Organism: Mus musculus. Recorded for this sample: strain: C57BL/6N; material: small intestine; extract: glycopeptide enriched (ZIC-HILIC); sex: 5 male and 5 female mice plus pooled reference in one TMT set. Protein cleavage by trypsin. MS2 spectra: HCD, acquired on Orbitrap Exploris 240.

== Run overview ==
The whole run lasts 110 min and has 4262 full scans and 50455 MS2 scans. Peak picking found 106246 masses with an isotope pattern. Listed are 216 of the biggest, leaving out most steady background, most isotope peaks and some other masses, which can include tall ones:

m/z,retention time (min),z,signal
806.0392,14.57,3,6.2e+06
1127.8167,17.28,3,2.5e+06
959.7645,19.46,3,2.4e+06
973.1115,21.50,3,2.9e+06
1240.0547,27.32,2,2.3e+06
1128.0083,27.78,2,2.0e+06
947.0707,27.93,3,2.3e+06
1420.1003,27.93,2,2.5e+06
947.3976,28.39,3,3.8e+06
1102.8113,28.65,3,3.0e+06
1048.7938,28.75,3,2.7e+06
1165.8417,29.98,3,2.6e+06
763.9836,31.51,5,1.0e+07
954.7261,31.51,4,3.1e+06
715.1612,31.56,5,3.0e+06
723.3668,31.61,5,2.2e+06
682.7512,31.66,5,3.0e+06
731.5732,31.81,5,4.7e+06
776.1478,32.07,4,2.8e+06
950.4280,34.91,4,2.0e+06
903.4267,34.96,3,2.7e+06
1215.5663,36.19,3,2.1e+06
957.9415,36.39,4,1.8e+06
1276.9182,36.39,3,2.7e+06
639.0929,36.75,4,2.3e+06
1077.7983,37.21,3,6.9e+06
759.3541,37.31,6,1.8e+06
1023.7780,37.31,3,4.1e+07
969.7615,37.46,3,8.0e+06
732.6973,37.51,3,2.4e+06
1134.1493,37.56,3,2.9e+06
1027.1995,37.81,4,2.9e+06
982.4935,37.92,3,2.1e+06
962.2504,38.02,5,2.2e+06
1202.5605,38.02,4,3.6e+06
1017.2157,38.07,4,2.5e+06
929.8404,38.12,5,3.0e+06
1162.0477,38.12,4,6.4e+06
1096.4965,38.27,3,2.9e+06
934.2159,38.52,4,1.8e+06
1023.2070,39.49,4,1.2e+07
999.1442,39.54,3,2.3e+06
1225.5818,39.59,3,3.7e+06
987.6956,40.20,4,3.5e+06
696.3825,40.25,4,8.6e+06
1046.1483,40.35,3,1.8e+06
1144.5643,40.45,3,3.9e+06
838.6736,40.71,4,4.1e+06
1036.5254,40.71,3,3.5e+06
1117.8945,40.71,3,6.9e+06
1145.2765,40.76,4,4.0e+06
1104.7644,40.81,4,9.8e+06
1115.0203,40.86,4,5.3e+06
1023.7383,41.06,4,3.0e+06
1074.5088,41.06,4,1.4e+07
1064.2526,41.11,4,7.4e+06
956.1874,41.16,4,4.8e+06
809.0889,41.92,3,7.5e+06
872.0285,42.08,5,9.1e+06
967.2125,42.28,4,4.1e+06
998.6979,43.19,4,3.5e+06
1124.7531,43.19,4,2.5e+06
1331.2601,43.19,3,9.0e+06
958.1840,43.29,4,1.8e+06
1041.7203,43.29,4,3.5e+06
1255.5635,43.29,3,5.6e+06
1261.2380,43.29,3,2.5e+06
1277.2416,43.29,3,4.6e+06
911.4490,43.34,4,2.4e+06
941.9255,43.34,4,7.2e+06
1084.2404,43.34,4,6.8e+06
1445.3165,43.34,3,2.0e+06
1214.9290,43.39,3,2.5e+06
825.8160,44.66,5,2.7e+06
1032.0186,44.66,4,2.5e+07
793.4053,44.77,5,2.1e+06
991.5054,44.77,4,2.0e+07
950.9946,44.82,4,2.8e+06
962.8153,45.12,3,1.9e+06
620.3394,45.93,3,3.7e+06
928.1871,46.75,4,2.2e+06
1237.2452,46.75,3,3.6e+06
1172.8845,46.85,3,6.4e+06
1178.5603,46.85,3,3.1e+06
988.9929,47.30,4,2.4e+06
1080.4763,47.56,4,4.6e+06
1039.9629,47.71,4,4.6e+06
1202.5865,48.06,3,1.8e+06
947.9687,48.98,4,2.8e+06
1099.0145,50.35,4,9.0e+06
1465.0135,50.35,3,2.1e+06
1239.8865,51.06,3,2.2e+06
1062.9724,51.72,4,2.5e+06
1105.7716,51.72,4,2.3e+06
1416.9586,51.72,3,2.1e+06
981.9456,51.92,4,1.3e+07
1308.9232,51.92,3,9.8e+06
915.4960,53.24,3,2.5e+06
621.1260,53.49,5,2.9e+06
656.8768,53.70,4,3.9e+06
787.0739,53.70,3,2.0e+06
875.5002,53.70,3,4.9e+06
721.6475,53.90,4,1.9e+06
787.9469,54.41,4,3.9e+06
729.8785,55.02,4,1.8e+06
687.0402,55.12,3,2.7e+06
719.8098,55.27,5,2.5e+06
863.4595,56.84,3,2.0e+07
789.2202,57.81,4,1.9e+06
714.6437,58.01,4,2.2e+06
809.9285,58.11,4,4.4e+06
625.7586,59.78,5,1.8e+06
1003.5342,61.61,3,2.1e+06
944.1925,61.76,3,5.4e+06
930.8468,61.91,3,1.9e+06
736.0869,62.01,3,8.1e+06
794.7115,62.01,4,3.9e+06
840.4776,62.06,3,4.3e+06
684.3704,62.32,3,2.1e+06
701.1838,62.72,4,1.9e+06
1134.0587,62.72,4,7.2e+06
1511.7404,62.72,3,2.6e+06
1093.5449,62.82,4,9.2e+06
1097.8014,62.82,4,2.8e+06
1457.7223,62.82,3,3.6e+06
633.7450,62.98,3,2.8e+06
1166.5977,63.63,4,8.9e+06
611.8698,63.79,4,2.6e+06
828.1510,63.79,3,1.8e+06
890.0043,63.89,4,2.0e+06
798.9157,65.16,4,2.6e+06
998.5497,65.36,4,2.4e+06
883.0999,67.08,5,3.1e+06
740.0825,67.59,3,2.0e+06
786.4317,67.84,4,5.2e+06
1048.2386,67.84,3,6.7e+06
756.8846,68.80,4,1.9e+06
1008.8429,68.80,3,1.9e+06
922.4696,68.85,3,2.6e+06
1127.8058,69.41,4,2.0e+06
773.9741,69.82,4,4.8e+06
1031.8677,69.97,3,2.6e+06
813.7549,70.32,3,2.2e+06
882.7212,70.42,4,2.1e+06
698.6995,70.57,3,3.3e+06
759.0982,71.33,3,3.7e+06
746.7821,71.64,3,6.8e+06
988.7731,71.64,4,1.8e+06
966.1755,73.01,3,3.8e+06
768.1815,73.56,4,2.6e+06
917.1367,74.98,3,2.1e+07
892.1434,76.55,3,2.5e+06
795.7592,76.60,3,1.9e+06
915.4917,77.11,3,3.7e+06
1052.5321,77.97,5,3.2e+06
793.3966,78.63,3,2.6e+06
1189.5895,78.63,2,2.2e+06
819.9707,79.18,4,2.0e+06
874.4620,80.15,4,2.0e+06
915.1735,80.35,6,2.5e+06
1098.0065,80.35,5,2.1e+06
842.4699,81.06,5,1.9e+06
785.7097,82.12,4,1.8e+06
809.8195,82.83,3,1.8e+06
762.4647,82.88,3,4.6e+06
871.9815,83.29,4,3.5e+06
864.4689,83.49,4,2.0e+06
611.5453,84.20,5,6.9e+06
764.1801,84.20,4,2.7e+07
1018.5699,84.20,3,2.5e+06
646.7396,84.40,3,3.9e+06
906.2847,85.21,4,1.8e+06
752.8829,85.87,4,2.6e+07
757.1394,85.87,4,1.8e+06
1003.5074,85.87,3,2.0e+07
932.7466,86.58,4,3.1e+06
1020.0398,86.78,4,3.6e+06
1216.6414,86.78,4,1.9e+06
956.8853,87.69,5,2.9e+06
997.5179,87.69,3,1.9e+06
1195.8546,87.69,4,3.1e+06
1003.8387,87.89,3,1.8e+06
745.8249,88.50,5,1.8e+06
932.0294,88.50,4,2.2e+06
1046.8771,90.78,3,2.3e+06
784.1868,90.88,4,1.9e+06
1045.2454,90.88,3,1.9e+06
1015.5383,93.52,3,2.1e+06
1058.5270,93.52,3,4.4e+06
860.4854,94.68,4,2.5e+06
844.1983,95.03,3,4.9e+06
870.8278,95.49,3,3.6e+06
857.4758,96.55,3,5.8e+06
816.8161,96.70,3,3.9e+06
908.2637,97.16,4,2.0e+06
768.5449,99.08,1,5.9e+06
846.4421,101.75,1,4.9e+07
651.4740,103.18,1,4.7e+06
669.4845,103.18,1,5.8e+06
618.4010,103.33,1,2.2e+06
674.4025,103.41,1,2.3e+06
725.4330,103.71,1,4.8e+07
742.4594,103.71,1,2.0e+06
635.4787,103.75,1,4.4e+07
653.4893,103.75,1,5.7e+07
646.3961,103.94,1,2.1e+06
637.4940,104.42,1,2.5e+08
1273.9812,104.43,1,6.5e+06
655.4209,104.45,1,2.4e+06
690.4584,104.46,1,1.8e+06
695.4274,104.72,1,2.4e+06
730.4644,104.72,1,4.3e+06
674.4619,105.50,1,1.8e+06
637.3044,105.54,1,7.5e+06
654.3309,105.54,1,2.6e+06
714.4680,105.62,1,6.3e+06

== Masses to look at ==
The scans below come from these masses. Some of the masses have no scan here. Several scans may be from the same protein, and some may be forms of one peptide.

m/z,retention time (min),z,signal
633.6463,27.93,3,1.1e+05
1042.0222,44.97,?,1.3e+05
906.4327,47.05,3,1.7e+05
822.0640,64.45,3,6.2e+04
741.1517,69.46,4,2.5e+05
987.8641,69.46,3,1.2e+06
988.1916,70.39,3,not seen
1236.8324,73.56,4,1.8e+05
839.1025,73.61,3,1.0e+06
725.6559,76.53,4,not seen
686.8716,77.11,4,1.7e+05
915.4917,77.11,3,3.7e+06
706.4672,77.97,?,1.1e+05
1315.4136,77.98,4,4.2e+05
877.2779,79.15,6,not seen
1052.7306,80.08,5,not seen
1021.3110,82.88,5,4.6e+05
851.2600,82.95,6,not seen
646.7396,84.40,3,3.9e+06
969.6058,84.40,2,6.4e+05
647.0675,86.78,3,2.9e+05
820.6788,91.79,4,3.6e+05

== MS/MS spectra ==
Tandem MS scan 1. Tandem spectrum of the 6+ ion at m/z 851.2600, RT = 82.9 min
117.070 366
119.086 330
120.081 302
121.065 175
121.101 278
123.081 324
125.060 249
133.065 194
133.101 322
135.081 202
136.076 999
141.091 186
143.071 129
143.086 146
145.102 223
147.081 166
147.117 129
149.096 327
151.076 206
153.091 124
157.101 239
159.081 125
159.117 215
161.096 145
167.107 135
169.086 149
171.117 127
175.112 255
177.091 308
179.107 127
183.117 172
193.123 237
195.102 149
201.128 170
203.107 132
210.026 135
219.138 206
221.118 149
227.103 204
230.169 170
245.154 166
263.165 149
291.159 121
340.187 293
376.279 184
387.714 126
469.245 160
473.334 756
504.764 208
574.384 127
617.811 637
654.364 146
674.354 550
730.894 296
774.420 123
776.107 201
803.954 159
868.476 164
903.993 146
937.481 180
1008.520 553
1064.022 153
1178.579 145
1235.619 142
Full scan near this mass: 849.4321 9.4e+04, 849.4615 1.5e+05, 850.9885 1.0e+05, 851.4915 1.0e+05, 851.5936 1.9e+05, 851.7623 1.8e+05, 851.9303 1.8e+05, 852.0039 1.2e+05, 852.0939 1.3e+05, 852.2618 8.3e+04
Best match: [+229.1629]-HPYFYAPELLYYAEQYNEILTQC[+57.0215]C[+57.0215]AEADK[+229.1629]ESC[+57.0215]LTPK[+229.1629]
Confidence: fairly confident
Alternative assignments: none
Source protein: Albumin (Alb, P07724)
Marked peaks:
120.081 F immonium
136.076 Y immonium
227.103 internal PE
340.187 internal PEL
376.279 y1+
387.714 b4++
469.245 b5++
473.334 y2+
504.764 b6++
574.384 y3+
617.811 b8++
674.354 b9++
730.894 b10++
774.420 b4+
803.954 y10++
868.476 y11++
903.993 y12++
937.481 b5+
1008.520 b6+
1064.022 y14++
1178.579 y16++

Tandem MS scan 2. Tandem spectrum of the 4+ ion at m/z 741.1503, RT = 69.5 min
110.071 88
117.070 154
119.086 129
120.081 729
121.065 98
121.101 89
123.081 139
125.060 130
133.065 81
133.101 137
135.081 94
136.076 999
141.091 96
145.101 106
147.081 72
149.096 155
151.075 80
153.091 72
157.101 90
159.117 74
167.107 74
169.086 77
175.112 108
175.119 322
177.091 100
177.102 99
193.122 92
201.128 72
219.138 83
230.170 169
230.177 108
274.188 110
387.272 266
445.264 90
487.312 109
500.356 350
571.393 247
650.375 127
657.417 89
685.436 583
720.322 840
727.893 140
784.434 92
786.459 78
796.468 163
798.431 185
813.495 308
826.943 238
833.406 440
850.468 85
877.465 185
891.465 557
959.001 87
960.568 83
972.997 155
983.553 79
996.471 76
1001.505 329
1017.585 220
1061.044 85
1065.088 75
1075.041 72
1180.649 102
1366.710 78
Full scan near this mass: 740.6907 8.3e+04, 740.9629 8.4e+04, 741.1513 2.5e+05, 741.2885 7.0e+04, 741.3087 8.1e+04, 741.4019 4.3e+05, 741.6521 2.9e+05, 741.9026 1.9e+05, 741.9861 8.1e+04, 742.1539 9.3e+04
Best match: [+229.1629]-TNC[+57.0215]DLYEK[+229.1629]LGEYGFQNAILVR
Confidence: confident
Alternative assignments: none
Source protein: Albumin (Alb, P07724)
Marked peaks:
120.081 F immonium
136.076 Y immonium
175.119 y1+
230.170 tag ion
274.188 y2+
387.272 y3+
445.264 b2+
487.312 internal EK[+229.1629]
500.356 y4+
571.393 y5+
650.375 internal YEK[+229.1629]
657.417 internal EK[+229.1629]LG
685.436 y6+
720.322 b4+
796.468 y7-NH3+
798.431 b9++
813.495 y7+
826.943 b10++
833.406 b5+
891.465 b11++
960.568 y8+
972.997 b12++
983.553 y15++
996.471 b6+
1001.505 b13++
1017.585 y9+
1065.088 y16++
1075.041 b14++
1180.649 y10+
1366.710 y12+

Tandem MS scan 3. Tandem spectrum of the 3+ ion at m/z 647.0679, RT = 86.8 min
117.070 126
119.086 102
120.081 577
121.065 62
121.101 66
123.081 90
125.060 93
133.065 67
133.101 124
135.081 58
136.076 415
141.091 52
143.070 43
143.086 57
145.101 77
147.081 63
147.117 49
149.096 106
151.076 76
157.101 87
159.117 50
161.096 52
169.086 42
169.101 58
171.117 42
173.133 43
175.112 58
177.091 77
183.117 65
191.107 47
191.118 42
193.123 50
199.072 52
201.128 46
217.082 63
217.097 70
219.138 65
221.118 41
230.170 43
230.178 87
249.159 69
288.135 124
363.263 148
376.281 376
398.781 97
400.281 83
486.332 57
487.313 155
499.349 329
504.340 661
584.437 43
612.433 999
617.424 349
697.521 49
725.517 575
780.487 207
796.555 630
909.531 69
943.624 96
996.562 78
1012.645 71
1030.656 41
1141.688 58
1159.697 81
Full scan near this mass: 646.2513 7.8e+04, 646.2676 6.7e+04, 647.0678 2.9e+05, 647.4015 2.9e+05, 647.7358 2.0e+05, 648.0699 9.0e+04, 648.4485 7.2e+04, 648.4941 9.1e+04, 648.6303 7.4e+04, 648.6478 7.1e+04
Best match: [+229.1629]-GLVLIAFSQ[+0.9840]YLQK[+229.1629]
Confidence: confident
Alternative assignments: none
Source protein: Albumin (Alb, P07724)
Marked peaks:
120.081 F immonium
136.076 Y immonium
199.072 internal SQ[+0.9840]-H2O
217.082 internal SQ[+0.9840]
230.170 tag ion
376.281 y1+
400.281 b2+
487.313 y2-NH3+
499.349 b3+
504.340 y2+
584.437 a4+
612.433 b4+
617.424 y3+
697.521 a5+
725.517 b5+
780.487 y4+
796.555 b6+
909.531 y5+
943.624 b7+
996.562 y6+
1012.645 b8-H2O+
1030.656 b8+
1141.688 b9-H2O+
1159.697 b9+

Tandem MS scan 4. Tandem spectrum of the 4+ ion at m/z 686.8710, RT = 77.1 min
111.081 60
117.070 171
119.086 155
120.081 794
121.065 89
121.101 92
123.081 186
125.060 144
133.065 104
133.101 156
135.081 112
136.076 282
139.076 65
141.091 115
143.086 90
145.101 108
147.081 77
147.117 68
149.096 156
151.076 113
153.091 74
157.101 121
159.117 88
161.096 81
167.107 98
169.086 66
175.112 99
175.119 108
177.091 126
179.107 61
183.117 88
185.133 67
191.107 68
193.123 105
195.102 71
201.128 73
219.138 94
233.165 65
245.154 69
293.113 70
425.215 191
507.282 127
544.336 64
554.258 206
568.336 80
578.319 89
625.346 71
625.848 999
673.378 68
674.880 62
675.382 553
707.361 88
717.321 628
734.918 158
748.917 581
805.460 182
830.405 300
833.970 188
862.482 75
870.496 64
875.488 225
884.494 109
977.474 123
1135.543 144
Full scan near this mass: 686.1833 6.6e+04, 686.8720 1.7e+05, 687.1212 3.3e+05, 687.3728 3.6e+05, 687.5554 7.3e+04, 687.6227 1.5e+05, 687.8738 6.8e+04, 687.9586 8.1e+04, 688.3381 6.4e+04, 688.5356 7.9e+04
Best match: [+229.1629]-NYAEAK[+229.1629]DVFLGTFLYEYSR
Confidence: confident
Alternative assignments: none
Source protein: Albumin (Alb, P07724)
Marked peaks:
120.081 F immonium
136.076 Y immonium
175.119 y1+
293.113 internal YE
425.215 y3+
507.282 b2+
544.336 internal AK[+229.1629]D
554.258 y4+
568.336 b6++
578.319 b3+
625.848 b7++
673.378 internal EAK[+229.1629]D
675.382 b8++
707.361 b4+
717.321 y5+
748.917 b9++
805.460 b10++
830.405 y6+
833.970 b11++
875.488 b12-H2O++
884.494 b12++
977.474 y7+
1135.543 y9+

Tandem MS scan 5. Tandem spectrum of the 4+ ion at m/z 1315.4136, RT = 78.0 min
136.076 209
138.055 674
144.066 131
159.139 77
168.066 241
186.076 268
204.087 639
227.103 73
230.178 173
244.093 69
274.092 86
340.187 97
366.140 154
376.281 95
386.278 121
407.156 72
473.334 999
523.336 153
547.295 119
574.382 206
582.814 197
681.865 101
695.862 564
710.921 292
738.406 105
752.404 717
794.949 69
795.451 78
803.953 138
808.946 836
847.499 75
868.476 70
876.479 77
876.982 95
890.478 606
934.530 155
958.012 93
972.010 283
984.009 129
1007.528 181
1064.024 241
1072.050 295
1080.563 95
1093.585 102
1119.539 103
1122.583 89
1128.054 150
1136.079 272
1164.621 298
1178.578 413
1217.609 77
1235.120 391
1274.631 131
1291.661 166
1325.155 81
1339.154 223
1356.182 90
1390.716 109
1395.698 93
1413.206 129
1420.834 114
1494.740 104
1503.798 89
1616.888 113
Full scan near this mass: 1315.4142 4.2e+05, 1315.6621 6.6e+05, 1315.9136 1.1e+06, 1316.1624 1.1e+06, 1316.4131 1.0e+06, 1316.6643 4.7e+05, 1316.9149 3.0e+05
Relative to scan 1, the neutral mass is about 156.11 Da heavier. Shared peaks include scan 1's y1+, y2+, y3+, y10++, y11++, y14++ and y16++. Shifted by that mass, divided by the ion's charge: scan 1's b5+ to 1093.585 (b6+ here), b5++ to 547.295 (b6++ here), b6+ to 1164.621 (b7+ here), b6++ to 582.814 (b7++ here), b8++ to 695.862 (b9++ here).
Best match: [+229.1629]-RHPYFYAPELLYYAEQYNEILTQC[+57.0215]C[+57.0215]AEADK[+229.1629]ESC[+57.0215]LTPK[+229.1629]
Confidence: confident
Alternative assignments: none
Source protein: Albumin (Alb, P07724)
Marked peaks:
136.076 Y immonium
227.103 internal PE
244.093 internal NE
340.187 internal PEL
376.281 y1+
386.278 b1+
407.156 internal YNE
473.334 y2+
523.336 b2+
547.295 b6++
574.382 y3+
582.814 b7++
695.862 b9++
710.921 y8++
752.404 b10++
794.949 y10-H2O++
795.451 y10-H2O++ 13C
803.953 y10++
808.946 b11++
847.499 y5+
868.476 y11++
890.478 b12++
934.530 y6+
972.010 b13++
984.009 y13++
1007.528 b14++
1064.024 y14++
1072.050 b15++
1093.585 b6+
1119.539 y15-NH3++
1128.054 y15++
1136.079 b16++
1164.621 b7+
1178.578 y16++
1217.609 b17++
1235.120 y17++
1274.631 b18++
1291.661 y18++
1339.154 b19++
1356.182 y19++
1390.716 b9+
1395.698 b20++
1413.206 y20++
1420.834 y8+
1494.740 y21++
1503.798 b10+
1616.888 b11+

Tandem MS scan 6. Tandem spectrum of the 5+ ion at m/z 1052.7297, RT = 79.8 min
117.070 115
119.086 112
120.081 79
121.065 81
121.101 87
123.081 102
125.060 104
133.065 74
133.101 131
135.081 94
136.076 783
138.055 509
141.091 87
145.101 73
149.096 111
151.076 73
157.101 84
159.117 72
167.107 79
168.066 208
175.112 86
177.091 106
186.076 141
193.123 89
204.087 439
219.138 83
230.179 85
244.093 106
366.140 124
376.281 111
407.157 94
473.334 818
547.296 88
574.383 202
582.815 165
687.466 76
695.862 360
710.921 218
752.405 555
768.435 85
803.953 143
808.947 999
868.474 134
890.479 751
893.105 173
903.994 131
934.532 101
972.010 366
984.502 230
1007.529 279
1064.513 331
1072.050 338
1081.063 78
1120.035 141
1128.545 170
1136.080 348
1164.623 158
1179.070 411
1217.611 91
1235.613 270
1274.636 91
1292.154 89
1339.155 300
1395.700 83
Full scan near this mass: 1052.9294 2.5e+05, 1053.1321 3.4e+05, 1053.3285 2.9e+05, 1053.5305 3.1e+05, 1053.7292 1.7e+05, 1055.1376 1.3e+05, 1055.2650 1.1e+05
Relative to scan 5, this peptide measures about 0.99 Da heavier. The peaks in common include scan 5's b20++, y1+, y2+, y3+, y6+, y8++, y10++ and y11++. Shifted by that mass, divided by the ion's charge: scan 5's y15++ to 1128.545, y16++ to 1179.070, y17++ to 1235.613, y18++ to 1292.154.
Best match: [+229.1629]-RHPYFYAPELLYYAEQYNEILTQ[+0.9840]C[+57.0215]C[+57.0215]AEADK[+229.1629]ESC[+57.0215]LTPK[+229.1629]
Confidence: leaning
Alternative assignments: [+229.1629]-RHPYFYAPELLYYAEQYNEILTQC[+57.0215]C[+57.0215]AEADK[+229.1629]ESC[+57.0215]LTPK[+229.1629] via the M+1 peak (doubtful)
Source protein: Albumin (Alb, P07724)
Marked peaks for the first candidate:
120.081 F immonium
136.076 Y immonium
244.093 internal NE
376.281 y1+
407.157 internal YNE
473.334 y2+
547.296 b6++
574.383 y3+
582.815 b7++
687.466 y4+
695.862 b9++
710.921 y8++
752.405 b10++
768.435 y9++
803.953 y10++
808.947 b11++
868.474 y11++
890.479 b12++
893.105 b19+++
903.994 y12++
934.532 y6+
972.010 b13++
1007.529 b14++
1072.050 b15++
1120.035 y15-NH3++
1128.545 y15++
1136.080 b16++
1164.623 b7+
1179.070 y16++
1217.611 b17++
1235.613 y17++
1274.636 b18++
1292.154 y18++
1339.155 b19++
1395.700 b20++

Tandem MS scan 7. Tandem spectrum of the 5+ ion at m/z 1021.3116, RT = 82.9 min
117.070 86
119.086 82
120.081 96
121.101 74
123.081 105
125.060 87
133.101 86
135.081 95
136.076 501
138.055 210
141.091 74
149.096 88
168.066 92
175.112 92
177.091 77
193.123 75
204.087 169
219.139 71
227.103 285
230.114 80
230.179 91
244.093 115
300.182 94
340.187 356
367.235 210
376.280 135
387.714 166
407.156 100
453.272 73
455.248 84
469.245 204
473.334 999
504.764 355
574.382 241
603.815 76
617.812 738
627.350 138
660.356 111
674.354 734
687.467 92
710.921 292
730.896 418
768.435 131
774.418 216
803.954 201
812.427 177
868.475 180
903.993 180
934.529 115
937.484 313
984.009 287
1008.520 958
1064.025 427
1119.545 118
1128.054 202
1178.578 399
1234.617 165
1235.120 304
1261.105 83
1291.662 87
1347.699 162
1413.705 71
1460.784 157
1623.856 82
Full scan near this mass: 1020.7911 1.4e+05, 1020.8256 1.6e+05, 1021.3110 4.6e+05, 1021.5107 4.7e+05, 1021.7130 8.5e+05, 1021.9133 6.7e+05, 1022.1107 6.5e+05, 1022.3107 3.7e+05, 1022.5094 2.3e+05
The same neutral mass as scan 1, in a different charge state and at about the same time. Recurring here: that scan's y1+, y2+, y3+, y10++, y11++, y12++, y14++ and y16++.
Best match: [+229.1629]-HPYFYAPELLYYAEQYNEILTQC[+57.0215]C[+57.0215]AEADK[+229.1629]ESC[+57.0215]LTPK[+229.1629]
Confidence: confident
Alternative assignments: none
Source protein: Albumin (Alb, P07724)
Marked peaks:
120.081 F immonium
136.076 Y immonium
227.103 internal PE
230.114 internal TQ
244.093 internal NE
340.187 internal PEL
367.235 b1+
376.280 y1+
387.714 b4++
407.156 internal YNE
453.272 internal PELL
469.245 b5++
473.334 y2+
504.764 b6++
574.382 y3+
617.812 b8++
627.350 b3+
674.354 b9++
687.467 y4+
710.921 y8++
730.896 b10++
768.435 y9++
774.418 b4+
803.954 y10++
812.427 b11++
868.475 y11++
903.993 y12++
934.529 y6+
937.484 b5+
984.009 y13++
1008.520 b6+
1064.025 y14++
1119.545 y15-NH3++
1128.054 y15++
1178.578 y16++
1234.617 b8+
1235.120 y17++
1261.105 b18++
1291.662 y18++
1347.699 b9+
1460.784 b10+
1623.856 b11+

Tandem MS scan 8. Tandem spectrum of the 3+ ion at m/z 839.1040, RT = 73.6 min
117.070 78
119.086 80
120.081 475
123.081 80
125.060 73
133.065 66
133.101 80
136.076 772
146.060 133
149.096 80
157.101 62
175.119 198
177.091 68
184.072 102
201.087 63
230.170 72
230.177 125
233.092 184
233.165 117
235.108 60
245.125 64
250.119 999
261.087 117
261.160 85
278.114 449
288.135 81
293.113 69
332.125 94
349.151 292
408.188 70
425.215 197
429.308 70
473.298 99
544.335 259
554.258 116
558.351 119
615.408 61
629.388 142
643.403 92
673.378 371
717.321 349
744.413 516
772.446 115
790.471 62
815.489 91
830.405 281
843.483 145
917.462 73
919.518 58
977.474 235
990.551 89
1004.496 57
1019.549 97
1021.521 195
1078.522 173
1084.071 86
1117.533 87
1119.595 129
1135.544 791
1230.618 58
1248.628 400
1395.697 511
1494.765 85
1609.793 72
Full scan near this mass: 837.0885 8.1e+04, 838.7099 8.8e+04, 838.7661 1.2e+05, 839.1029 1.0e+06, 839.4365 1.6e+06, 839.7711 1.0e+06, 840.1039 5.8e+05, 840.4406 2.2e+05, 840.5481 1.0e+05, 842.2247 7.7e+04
Relative to scan 4, the neutral mass is about 229.16 Da lighter. Recurring here: scan 4's y1+, y3+, y4+, y5+, y6+, y7+ and y9+. Shifted by that mass: scan 4's b2+ to 278.114, b3+ to 349.151.
Best match: NYAEAK[+229.1629]DVFLGTFLYEYSR
Confidence: confident
Alternative assignments: none
Source protein: Albumin (Alb, P07724)
Marked peaks:
120.081 F immonium
136.076 Y immonium
175.119 y1+
201.087 internal AE
230.170 tag ion
233.165 internal FL-CO
235.108 internal YA
245.125 y2-NH3+
250.119 a2+
261.087 b2-NH3+
261.160 internal FL
278.114 b2+
293.113 internal YE
332.125 b3-NH3+
349.151 b3+
408.188 y3-NH3+
425.215 y3+
554.258 y4+
629.388 internal AEAK[+229.1629]
643.403 internal AK[+229.1629]DV
673.378 internal EAK[+229.1629]D
717.321 y5+
830.405 y6+
977.474 y7+
1004.496 b7-NH3+
1019.549 y15++
1021.521 b7+
1078.522 y8+
1084.071 y16++
1117.533 y9-H2O+
1119.595 y17++
1135.544 y9+
1230.618 y10-H2O+
1248.628 y10+
1395.697 y11+
1494.765 y12+
1609.793 y13+

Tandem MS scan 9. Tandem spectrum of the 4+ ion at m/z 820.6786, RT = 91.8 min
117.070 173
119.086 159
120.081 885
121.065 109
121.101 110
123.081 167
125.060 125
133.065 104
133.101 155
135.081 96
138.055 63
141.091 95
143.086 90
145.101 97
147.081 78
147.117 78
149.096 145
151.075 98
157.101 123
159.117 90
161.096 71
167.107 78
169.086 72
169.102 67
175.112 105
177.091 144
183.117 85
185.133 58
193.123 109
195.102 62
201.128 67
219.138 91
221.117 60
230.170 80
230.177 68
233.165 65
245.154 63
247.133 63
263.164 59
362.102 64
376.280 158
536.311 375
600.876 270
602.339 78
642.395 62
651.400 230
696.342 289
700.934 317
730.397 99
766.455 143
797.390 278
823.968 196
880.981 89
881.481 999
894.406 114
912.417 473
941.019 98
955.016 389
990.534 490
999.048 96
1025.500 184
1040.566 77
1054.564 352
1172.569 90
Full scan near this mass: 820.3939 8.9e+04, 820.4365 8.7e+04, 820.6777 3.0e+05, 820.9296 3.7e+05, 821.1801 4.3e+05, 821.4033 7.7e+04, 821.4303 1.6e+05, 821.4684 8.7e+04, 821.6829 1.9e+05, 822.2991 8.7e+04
Best match: [+229.1629]-ATAEQLK[+229.1629]TVMDDFAQFLDTC[+57.0215]C[+57.0215]K[+229.1629]
Confidence: confident
Alternative assignments: none
Source protein: Albumin (Alb, P07724)
Marked peaks:
120.081 F immonium
230.170 tag ion
362.102 internal MDD
376.280 y1+
536.311 y2+
600.876 b7++
602.339 b4+
642.395 b8-H2O++
651.400 b8++
696.342 y3+
700.934 b9++
730.397 b5+
766.455 b10++
797.390 y4+
823.968 b11++
881.481 b12++
894.406 y5-H2O+
912.417 y5+
955.016 b13++
990.534 b14++
1025.500 y6+
1054.564 b15++
1172.569 y7+

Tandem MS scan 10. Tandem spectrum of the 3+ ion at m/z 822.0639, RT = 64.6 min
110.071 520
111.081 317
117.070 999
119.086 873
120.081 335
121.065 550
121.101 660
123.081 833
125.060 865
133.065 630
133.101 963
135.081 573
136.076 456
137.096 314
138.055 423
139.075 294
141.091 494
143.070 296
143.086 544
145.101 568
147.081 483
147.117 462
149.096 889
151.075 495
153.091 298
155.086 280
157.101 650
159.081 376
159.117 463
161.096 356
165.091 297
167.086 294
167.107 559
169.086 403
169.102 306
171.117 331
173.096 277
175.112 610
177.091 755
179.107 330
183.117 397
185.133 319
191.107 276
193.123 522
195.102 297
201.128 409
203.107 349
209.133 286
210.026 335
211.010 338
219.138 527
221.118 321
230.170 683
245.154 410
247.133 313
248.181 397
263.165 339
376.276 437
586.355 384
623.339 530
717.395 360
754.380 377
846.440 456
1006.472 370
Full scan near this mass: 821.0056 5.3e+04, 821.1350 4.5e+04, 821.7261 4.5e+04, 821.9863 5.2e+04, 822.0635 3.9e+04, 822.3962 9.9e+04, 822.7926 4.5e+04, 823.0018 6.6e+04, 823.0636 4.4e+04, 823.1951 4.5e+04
Best match: [+229.1629]-GLWMEC[+57.0215]VTQSTGMMSC[+57.0215]K[+229.1629]
Confidence: fairly confident
Alternative assignments: none
Source protein: Claudin-7 (Cldn7, Q9Z261)
Marked peaks:
230.170 tag ion
376.276 y1+
586.355 b3+
623.339 y3+
717.395 b4+
754.380 y4+
846.440 b5+
1006.472 b6+

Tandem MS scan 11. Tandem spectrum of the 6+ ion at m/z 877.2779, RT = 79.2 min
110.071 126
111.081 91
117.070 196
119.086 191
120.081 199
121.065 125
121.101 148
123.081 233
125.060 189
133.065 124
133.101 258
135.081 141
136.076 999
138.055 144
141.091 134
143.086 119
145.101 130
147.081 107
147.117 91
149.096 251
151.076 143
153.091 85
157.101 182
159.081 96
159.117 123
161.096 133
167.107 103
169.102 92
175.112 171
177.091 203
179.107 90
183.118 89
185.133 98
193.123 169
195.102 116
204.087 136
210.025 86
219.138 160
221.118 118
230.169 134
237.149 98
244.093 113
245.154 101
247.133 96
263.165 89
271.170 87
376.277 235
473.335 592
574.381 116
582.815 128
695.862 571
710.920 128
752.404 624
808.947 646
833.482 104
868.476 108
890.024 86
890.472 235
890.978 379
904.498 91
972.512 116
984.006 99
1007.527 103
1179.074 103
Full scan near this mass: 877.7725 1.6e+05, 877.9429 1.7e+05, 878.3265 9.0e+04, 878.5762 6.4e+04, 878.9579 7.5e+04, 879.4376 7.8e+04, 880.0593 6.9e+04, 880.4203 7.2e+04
Same neutral mass as scan 5, in a different charge state. Recurring here: scan 5's b12++, b14++, y1+, y2+, y3+, y8++, y11++ and y13++.
Best match: [+229.1629]-RHPYFYAPELLYYAEQYNEILTQC[+57.0215]C[+57.0215]AEADK[+229.1629]ESC[+57.0215]LTPK[+229.1629]
Confidence: fairly confident
Alternative assignments: none
Source protein: Albumin (Alb, P07724)
Marked peaks:
110.071 H immonium
120.081 F immonium
136.076 Y immonium
175.112 b2+++
230.169 tag ion
244.093 internal NE
376.277 y1+
473.335 y2+
574.381 y3+
582.815 b7++
695.862 b9++
710.920 y8++
752.404 b10++
808.947 b11++
868.476 y11++
890.472 b12++
890.978 b12++ 13C
984.006 y13++
1007.527 b14++

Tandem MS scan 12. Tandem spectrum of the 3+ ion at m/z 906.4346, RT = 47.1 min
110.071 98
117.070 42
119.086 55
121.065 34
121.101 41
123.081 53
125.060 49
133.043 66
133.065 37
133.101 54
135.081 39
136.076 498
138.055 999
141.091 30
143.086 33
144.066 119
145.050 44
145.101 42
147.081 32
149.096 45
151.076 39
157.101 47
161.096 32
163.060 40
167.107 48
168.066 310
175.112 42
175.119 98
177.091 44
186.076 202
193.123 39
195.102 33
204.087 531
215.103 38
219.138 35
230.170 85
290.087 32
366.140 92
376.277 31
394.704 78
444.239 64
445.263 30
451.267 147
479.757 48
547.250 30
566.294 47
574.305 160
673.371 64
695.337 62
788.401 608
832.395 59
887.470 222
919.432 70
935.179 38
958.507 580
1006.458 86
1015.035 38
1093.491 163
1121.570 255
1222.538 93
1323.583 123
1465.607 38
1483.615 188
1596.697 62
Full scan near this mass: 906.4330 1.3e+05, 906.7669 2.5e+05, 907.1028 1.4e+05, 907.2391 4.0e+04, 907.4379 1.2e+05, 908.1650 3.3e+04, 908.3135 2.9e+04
Best match: [+229.1629]-SQEVDVAYIC[+57.0215]TESSSHEDYIR
Confidence: confident
Alternative assignments: none
Source protein: Biliverdin reductase A (Blvra, Q9CY64)
Marked peaks:
110.071 H immonium
133.043 C(cam) immonium
136.076 Y immonium
175.119 y1+
215.103 internal VD
230.170 tag ion
445.263 b2+
451.267 y3+
547.250 y9++
566.294 y4+
574.305 b3+
673.371 b4+
695.337 y5+
788.401 b5+
832.395 y6+
887.470 b6+
919.432 y7+
958.507 b7+
1006.458 y8+
1093.491 y9+
1121.570 b8+
1222.538 y10+
1323.583 y11+
1465.607 y12-H2O+
1483.615 y12+
1596.697 y13+

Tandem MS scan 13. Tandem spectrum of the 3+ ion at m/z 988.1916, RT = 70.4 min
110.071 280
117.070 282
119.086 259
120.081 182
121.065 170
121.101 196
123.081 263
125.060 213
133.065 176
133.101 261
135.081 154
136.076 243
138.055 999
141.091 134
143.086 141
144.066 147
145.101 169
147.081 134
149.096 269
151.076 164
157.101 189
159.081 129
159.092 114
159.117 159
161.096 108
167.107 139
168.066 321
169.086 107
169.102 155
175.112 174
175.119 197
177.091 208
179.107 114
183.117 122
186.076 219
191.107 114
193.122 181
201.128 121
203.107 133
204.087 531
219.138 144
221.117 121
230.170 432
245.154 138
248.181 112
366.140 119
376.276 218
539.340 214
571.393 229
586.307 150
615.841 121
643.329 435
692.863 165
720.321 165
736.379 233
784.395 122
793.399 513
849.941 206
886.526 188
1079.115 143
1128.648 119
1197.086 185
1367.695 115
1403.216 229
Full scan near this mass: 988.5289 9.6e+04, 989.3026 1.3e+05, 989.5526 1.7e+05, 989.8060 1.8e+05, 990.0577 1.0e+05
Best match: [+229.1629]-TNC[+57.0215]DLYEK[+229.1629]LGEYGFQN[+0.9840]AILVR
Confidence: doubtful
Alternative assignments: [+229.1629]-TNC[+57.0215]DLYEK[+229.1629]LGEYGFQ[+0.9840]NAILVR (doubtful)
Source protein: Albumin (Alb, P07724), if the peptide is right
Marked peaks for the first candidate:
120.081 F immonium
136.076 Y immonium
175.119 y1+
230.170 tag ion
571.393 y5+
720.321 b4+
1367.695 y12+

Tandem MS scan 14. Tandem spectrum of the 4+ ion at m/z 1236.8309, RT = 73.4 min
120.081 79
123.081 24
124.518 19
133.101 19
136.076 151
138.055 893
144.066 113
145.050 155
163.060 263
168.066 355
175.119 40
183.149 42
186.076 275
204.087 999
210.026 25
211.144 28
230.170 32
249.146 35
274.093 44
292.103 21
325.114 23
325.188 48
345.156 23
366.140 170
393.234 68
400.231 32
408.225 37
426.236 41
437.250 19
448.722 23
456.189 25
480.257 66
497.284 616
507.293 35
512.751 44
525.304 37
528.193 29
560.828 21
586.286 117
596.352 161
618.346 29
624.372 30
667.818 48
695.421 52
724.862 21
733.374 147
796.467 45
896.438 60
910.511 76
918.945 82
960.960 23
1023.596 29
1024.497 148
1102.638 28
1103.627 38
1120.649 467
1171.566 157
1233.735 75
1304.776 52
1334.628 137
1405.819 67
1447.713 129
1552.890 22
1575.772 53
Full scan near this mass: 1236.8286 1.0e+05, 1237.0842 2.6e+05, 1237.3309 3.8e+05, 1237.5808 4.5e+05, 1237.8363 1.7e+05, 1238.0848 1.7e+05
Best match: unassigned

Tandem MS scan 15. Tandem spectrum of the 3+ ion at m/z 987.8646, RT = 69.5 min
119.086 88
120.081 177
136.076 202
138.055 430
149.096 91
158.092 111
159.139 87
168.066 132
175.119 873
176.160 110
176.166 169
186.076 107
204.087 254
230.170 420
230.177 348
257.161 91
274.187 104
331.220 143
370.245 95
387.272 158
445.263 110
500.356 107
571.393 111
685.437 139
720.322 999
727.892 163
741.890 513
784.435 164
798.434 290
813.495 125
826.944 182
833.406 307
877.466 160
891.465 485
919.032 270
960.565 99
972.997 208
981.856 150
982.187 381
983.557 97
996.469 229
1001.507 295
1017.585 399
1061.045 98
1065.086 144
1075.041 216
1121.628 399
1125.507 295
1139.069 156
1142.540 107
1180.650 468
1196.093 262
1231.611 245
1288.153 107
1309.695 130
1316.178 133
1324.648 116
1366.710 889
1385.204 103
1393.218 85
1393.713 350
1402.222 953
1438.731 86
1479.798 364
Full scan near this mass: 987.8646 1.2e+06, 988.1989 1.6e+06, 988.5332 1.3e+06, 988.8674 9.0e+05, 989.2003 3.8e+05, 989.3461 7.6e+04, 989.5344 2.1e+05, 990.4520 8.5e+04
The same neutral mass as scan 2, at another charge and at about the same time. Shared peaks include that scan's y6+, y7+, y8+, y9+, y10+, y12+, y15++ and y16++.
Best match: [+229.1629]-TNC[+57.0215]DLYEK[+229.1629]LGEYGFQNAILVR
Confidence: confident
Alternative assignments: none
Source protein: Albumin (Alb, P07724)
Marked peaks:
120.081 F immonium
136.076 Y immonium
158.092 y1-NH3+
175.119 y1+
230.170 tag ion
257.161 y2-NH3+
274.187 y2+
331.220 b1+
370.245 y3-NH3+
387.272 y3+
445.263 b2+
500.356 y4+
571.393 y5+
685.437 y6+
720.322 b4+
741.890 b8++
798.434 b9++
813.495 y7+
826.944 b10++
833.406 b5+
891.465 b11++
919.032 y14++
960.565 y8+
972.997 b12++
981.856 precursor-H2O+++
982.187 precursor-NH3+++
983.557 y15++
996.469 b6+
1001.507 b13++
1017.585 y9+
1065.086 y16++
1075.041 b14++
1121.628 y17++
1125.507 b7+
1139.069 b15++
1180.650 y10+
1196.093 b16++
1231.611 b17++
1288.153 b18++
1309.695 y11+
1316.178 y20++
1366.710 y12+
1479.798 y13+

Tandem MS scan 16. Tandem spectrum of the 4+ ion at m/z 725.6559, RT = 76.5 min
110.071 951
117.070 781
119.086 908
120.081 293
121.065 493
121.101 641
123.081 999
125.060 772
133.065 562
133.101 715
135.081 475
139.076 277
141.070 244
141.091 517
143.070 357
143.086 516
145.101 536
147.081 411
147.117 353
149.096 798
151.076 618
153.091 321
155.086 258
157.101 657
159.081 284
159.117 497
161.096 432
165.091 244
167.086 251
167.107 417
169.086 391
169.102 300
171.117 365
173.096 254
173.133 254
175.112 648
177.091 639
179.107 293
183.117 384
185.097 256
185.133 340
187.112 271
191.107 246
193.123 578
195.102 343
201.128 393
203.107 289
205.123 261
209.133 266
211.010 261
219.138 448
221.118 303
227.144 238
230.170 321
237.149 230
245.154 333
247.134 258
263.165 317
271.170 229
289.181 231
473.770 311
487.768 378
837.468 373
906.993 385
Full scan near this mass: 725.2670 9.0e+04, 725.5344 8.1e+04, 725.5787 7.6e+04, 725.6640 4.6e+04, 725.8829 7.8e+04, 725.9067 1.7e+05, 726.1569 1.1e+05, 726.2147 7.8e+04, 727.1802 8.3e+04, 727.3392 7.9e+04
Best match: [+229.1629]-VLHEEHIELLMEEFEFLK[+229.1629]R
Confidence: tentative
Alternative assignments: none
Source protein: Biliverdin reductase A (Blvra, Q9CY64), if the peptide is right
Marked peaks:
110.071 H immonium
120.081 F immonium
230.170 tag ion
487.768 b6++
837.468 b5+
906.993 y12++

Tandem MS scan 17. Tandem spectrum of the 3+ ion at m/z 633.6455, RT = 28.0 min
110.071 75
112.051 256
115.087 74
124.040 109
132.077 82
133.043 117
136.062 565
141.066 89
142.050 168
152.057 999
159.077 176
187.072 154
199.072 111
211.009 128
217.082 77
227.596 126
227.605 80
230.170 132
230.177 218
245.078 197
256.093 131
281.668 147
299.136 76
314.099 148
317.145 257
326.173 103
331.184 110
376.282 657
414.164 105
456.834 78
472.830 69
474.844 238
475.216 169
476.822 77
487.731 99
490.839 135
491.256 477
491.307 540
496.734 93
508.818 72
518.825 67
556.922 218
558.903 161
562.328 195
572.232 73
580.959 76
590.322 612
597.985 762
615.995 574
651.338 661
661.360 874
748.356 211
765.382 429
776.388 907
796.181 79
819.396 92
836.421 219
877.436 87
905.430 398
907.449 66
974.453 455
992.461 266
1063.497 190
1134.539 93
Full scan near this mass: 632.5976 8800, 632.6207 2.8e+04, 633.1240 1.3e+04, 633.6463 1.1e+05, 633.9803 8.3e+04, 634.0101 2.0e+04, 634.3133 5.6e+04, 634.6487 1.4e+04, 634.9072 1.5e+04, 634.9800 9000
Best match: [+229.1629]-TC[+57.0215]VADESAANC[+57.0215]DK[+229.1629]
Confidence: confident
Alternative assignments: none
Source protein: Albumin (Alb, P07724)
Marked peaks:
133.043 C(cam) immonium
141.066 internal SA-H2O
159.077 internal SA
187.072 internal AD
199.072 internal ES-H2O
217.082 internal ES
230.170 tag ion
245.078 internal DE
326.173 y3++
376.282 y1+
491.256 b2+
491.307 y2+
562.328 a3+
590.322 b3+
651.338 y3+
661.360 b4+
748.356 y4-NH3+
765.382 y4+
776.388 b5+
819.396 y5-NH3+
836.421 y5+
877.436 a6+
905.430 b6+
974.453 b7-H2O+
992.461 b7+
1063.497 b8+
1134.539 b9+

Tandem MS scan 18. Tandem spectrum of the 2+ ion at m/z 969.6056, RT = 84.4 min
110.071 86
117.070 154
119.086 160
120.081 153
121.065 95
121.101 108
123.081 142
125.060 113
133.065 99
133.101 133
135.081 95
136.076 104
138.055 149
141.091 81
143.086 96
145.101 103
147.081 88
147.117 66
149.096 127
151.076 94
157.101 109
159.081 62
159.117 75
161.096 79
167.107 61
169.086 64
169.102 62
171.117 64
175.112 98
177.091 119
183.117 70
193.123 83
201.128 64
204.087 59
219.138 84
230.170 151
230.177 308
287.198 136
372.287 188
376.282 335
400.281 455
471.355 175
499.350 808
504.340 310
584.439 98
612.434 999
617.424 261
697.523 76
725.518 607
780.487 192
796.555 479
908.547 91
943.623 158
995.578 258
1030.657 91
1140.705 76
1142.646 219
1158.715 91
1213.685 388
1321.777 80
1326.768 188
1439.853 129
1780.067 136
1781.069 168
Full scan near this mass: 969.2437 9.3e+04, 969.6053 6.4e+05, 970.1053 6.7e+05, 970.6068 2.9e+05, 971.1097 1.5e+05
Relative to scan 3, the neutral mass is about 0.99 Da lighter. Recurring here: that scan's b5+, b6+, b7+, b8+, y1+, y2+, y3+ and y4+. Moved by the same mass: scan 3's b9+ to 1158.715, y5+ to 908.547, y6+ to 995.578.
Best match: [+229.1629]-GLVLIAFSQYLQK[+229.1629]
Confidence: confident
Alternative assignments: none
Source protein: Albumin (Alb, P07724)
Marked peaks:
120.081 F immonium
136.076 Y immonium
230.170 tag ion
287.198 b1+
372.287 a2+
376.282 y1+
400.281 b2+
471.355 a3+
499.350 b3+
504.340 y2+
584.439 a4+
612.434 b4+
617.424 y3+
697.523 a5+
725.518 b5+
780.487 y4+
796.555 b6+
908.547 y5+
943.623 b7+
995.578 y6+
1030.657 b8+
1140.705 b9-H2O+
1142.646 y7+
1158.715 b9+
1213.685 y8+
1321.777 b10+
1326.768 y9+
1439.853 y10+

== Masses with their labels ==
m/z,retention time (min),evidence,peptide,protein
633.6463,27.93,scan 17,[+229.1629]-TC[+57.0215]VADESAANC[+57.0215]DK[+229.1629],Alb
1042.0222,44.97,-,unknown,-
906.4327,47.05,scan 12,[+229.1629]-SQEVDVAYIC[+57.0215]TESSSHEDYIR,Blvra
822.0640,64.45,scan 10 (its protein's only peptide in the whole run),[+229.1629]-GLWMEC[+57.0215]VTQSTGMMSC[+57.0215]K[+229.1629],Cldn7 (rests on one peptide)
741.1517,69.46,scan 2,[+229.1629]-TNC[+57.0215]DLYEK[+229.1629]LGEYGFQNAILVR,Alb
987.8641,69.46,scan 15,[+229.1629]-TNC[+57.0215]DLYEK[+229.1629]LGEYGFQNAILVR,Alb
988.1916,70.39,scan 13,[+229.1629]-TNC[+57.0215]DLYEK[+229.1629]LGEYGFQN[+0.9840]AILVR (only a guess),"Alb, if the peptide is right"
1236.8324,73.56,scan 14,unknown,-
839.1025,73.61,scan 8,NYAEAK[+229.1629]DVFLGTFLYEYSR,Alb
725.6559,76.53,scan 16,[+229.1629]-VLHEEHIELLMEEFEFLK[+229.1629]R (uncertain),"Blvra, if the peptide is right"
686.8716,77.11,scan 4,[+229.1629]-NYAEAK[+229.1629]DVFLGTFLYEYSR,Alb
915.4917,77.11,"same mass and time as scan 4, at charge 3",[+229.1629]-NYAEAK[+229.1629]DVFLGTFLYEYSR,Alb
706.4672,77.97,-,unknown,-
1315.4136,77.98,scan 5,[+229.1629]-RHPYFYAPELLYYAEQYNEILTQC[+57.0215]C[+57.0215]AEADK[+229.1629]ESC[+57.0215]LTPK[+229.1629],Alb
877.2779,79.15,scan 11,[+229.1629]-RHPYFYAPELLYYAEQYNEILTQC[+57.0215]C[+57.0215]AEADK[+229.1629]ESC[+57.0215]LTPK[+229.1629],Alb
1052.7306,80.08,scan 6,[+229.1629]-RHPYFYAPELLYYAEQYNEILTQ[+0.9840]C[+57.0215]C[+57.0215]AEADK[+229.1629]ESC[+57.0215]LTPK[+229.1629] (uncertain),Alb
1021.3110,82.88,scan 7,[+229.1629]-HPYFYAPELLYYAEQYNEILTQC[+57.0215]C[+57.0215]AEADK[+229.1629]ESC[+57.0215]LTPK[+229.1629],Alb
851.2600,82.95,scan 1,[+229.1629]-HPYFYAPELLYYAEQYNEILTQC[+57.0215]C[+57.0215]AEADK[+229.1629]ESC[+57.0215]LTPK[+229.1629],Alb
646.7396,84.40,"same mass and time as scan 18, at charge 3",[+229.1629]-GLVLIAFSQYLQK[+229.1629],Alb
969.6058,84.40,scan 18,[+229.1629]-GLVLIAFSQYLQK[+229.1629],Alb
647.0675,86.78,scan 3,[+229.1629]-GLVLIAFSQ[+0.9840]YLQK[+229.1629],Alb
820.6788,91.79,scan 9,[+229.1629]-ATAEQLK[+229.1629]TVMDDFAQFLDTC[+57.0215]C[+57.0215]K[+229.1629],Alb

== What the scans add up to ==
- Scans 1, 2, 3, 4, 5, 6, 7, 8, 9, 11, 15, 17 and 18: 7 peptides of Albumin (Alb, P07724). These scans cover residues 45-57, 76-88, 169-205, 342-360, 414-434 and 563-584 of its 608 residues. Scan 13 may belong here too.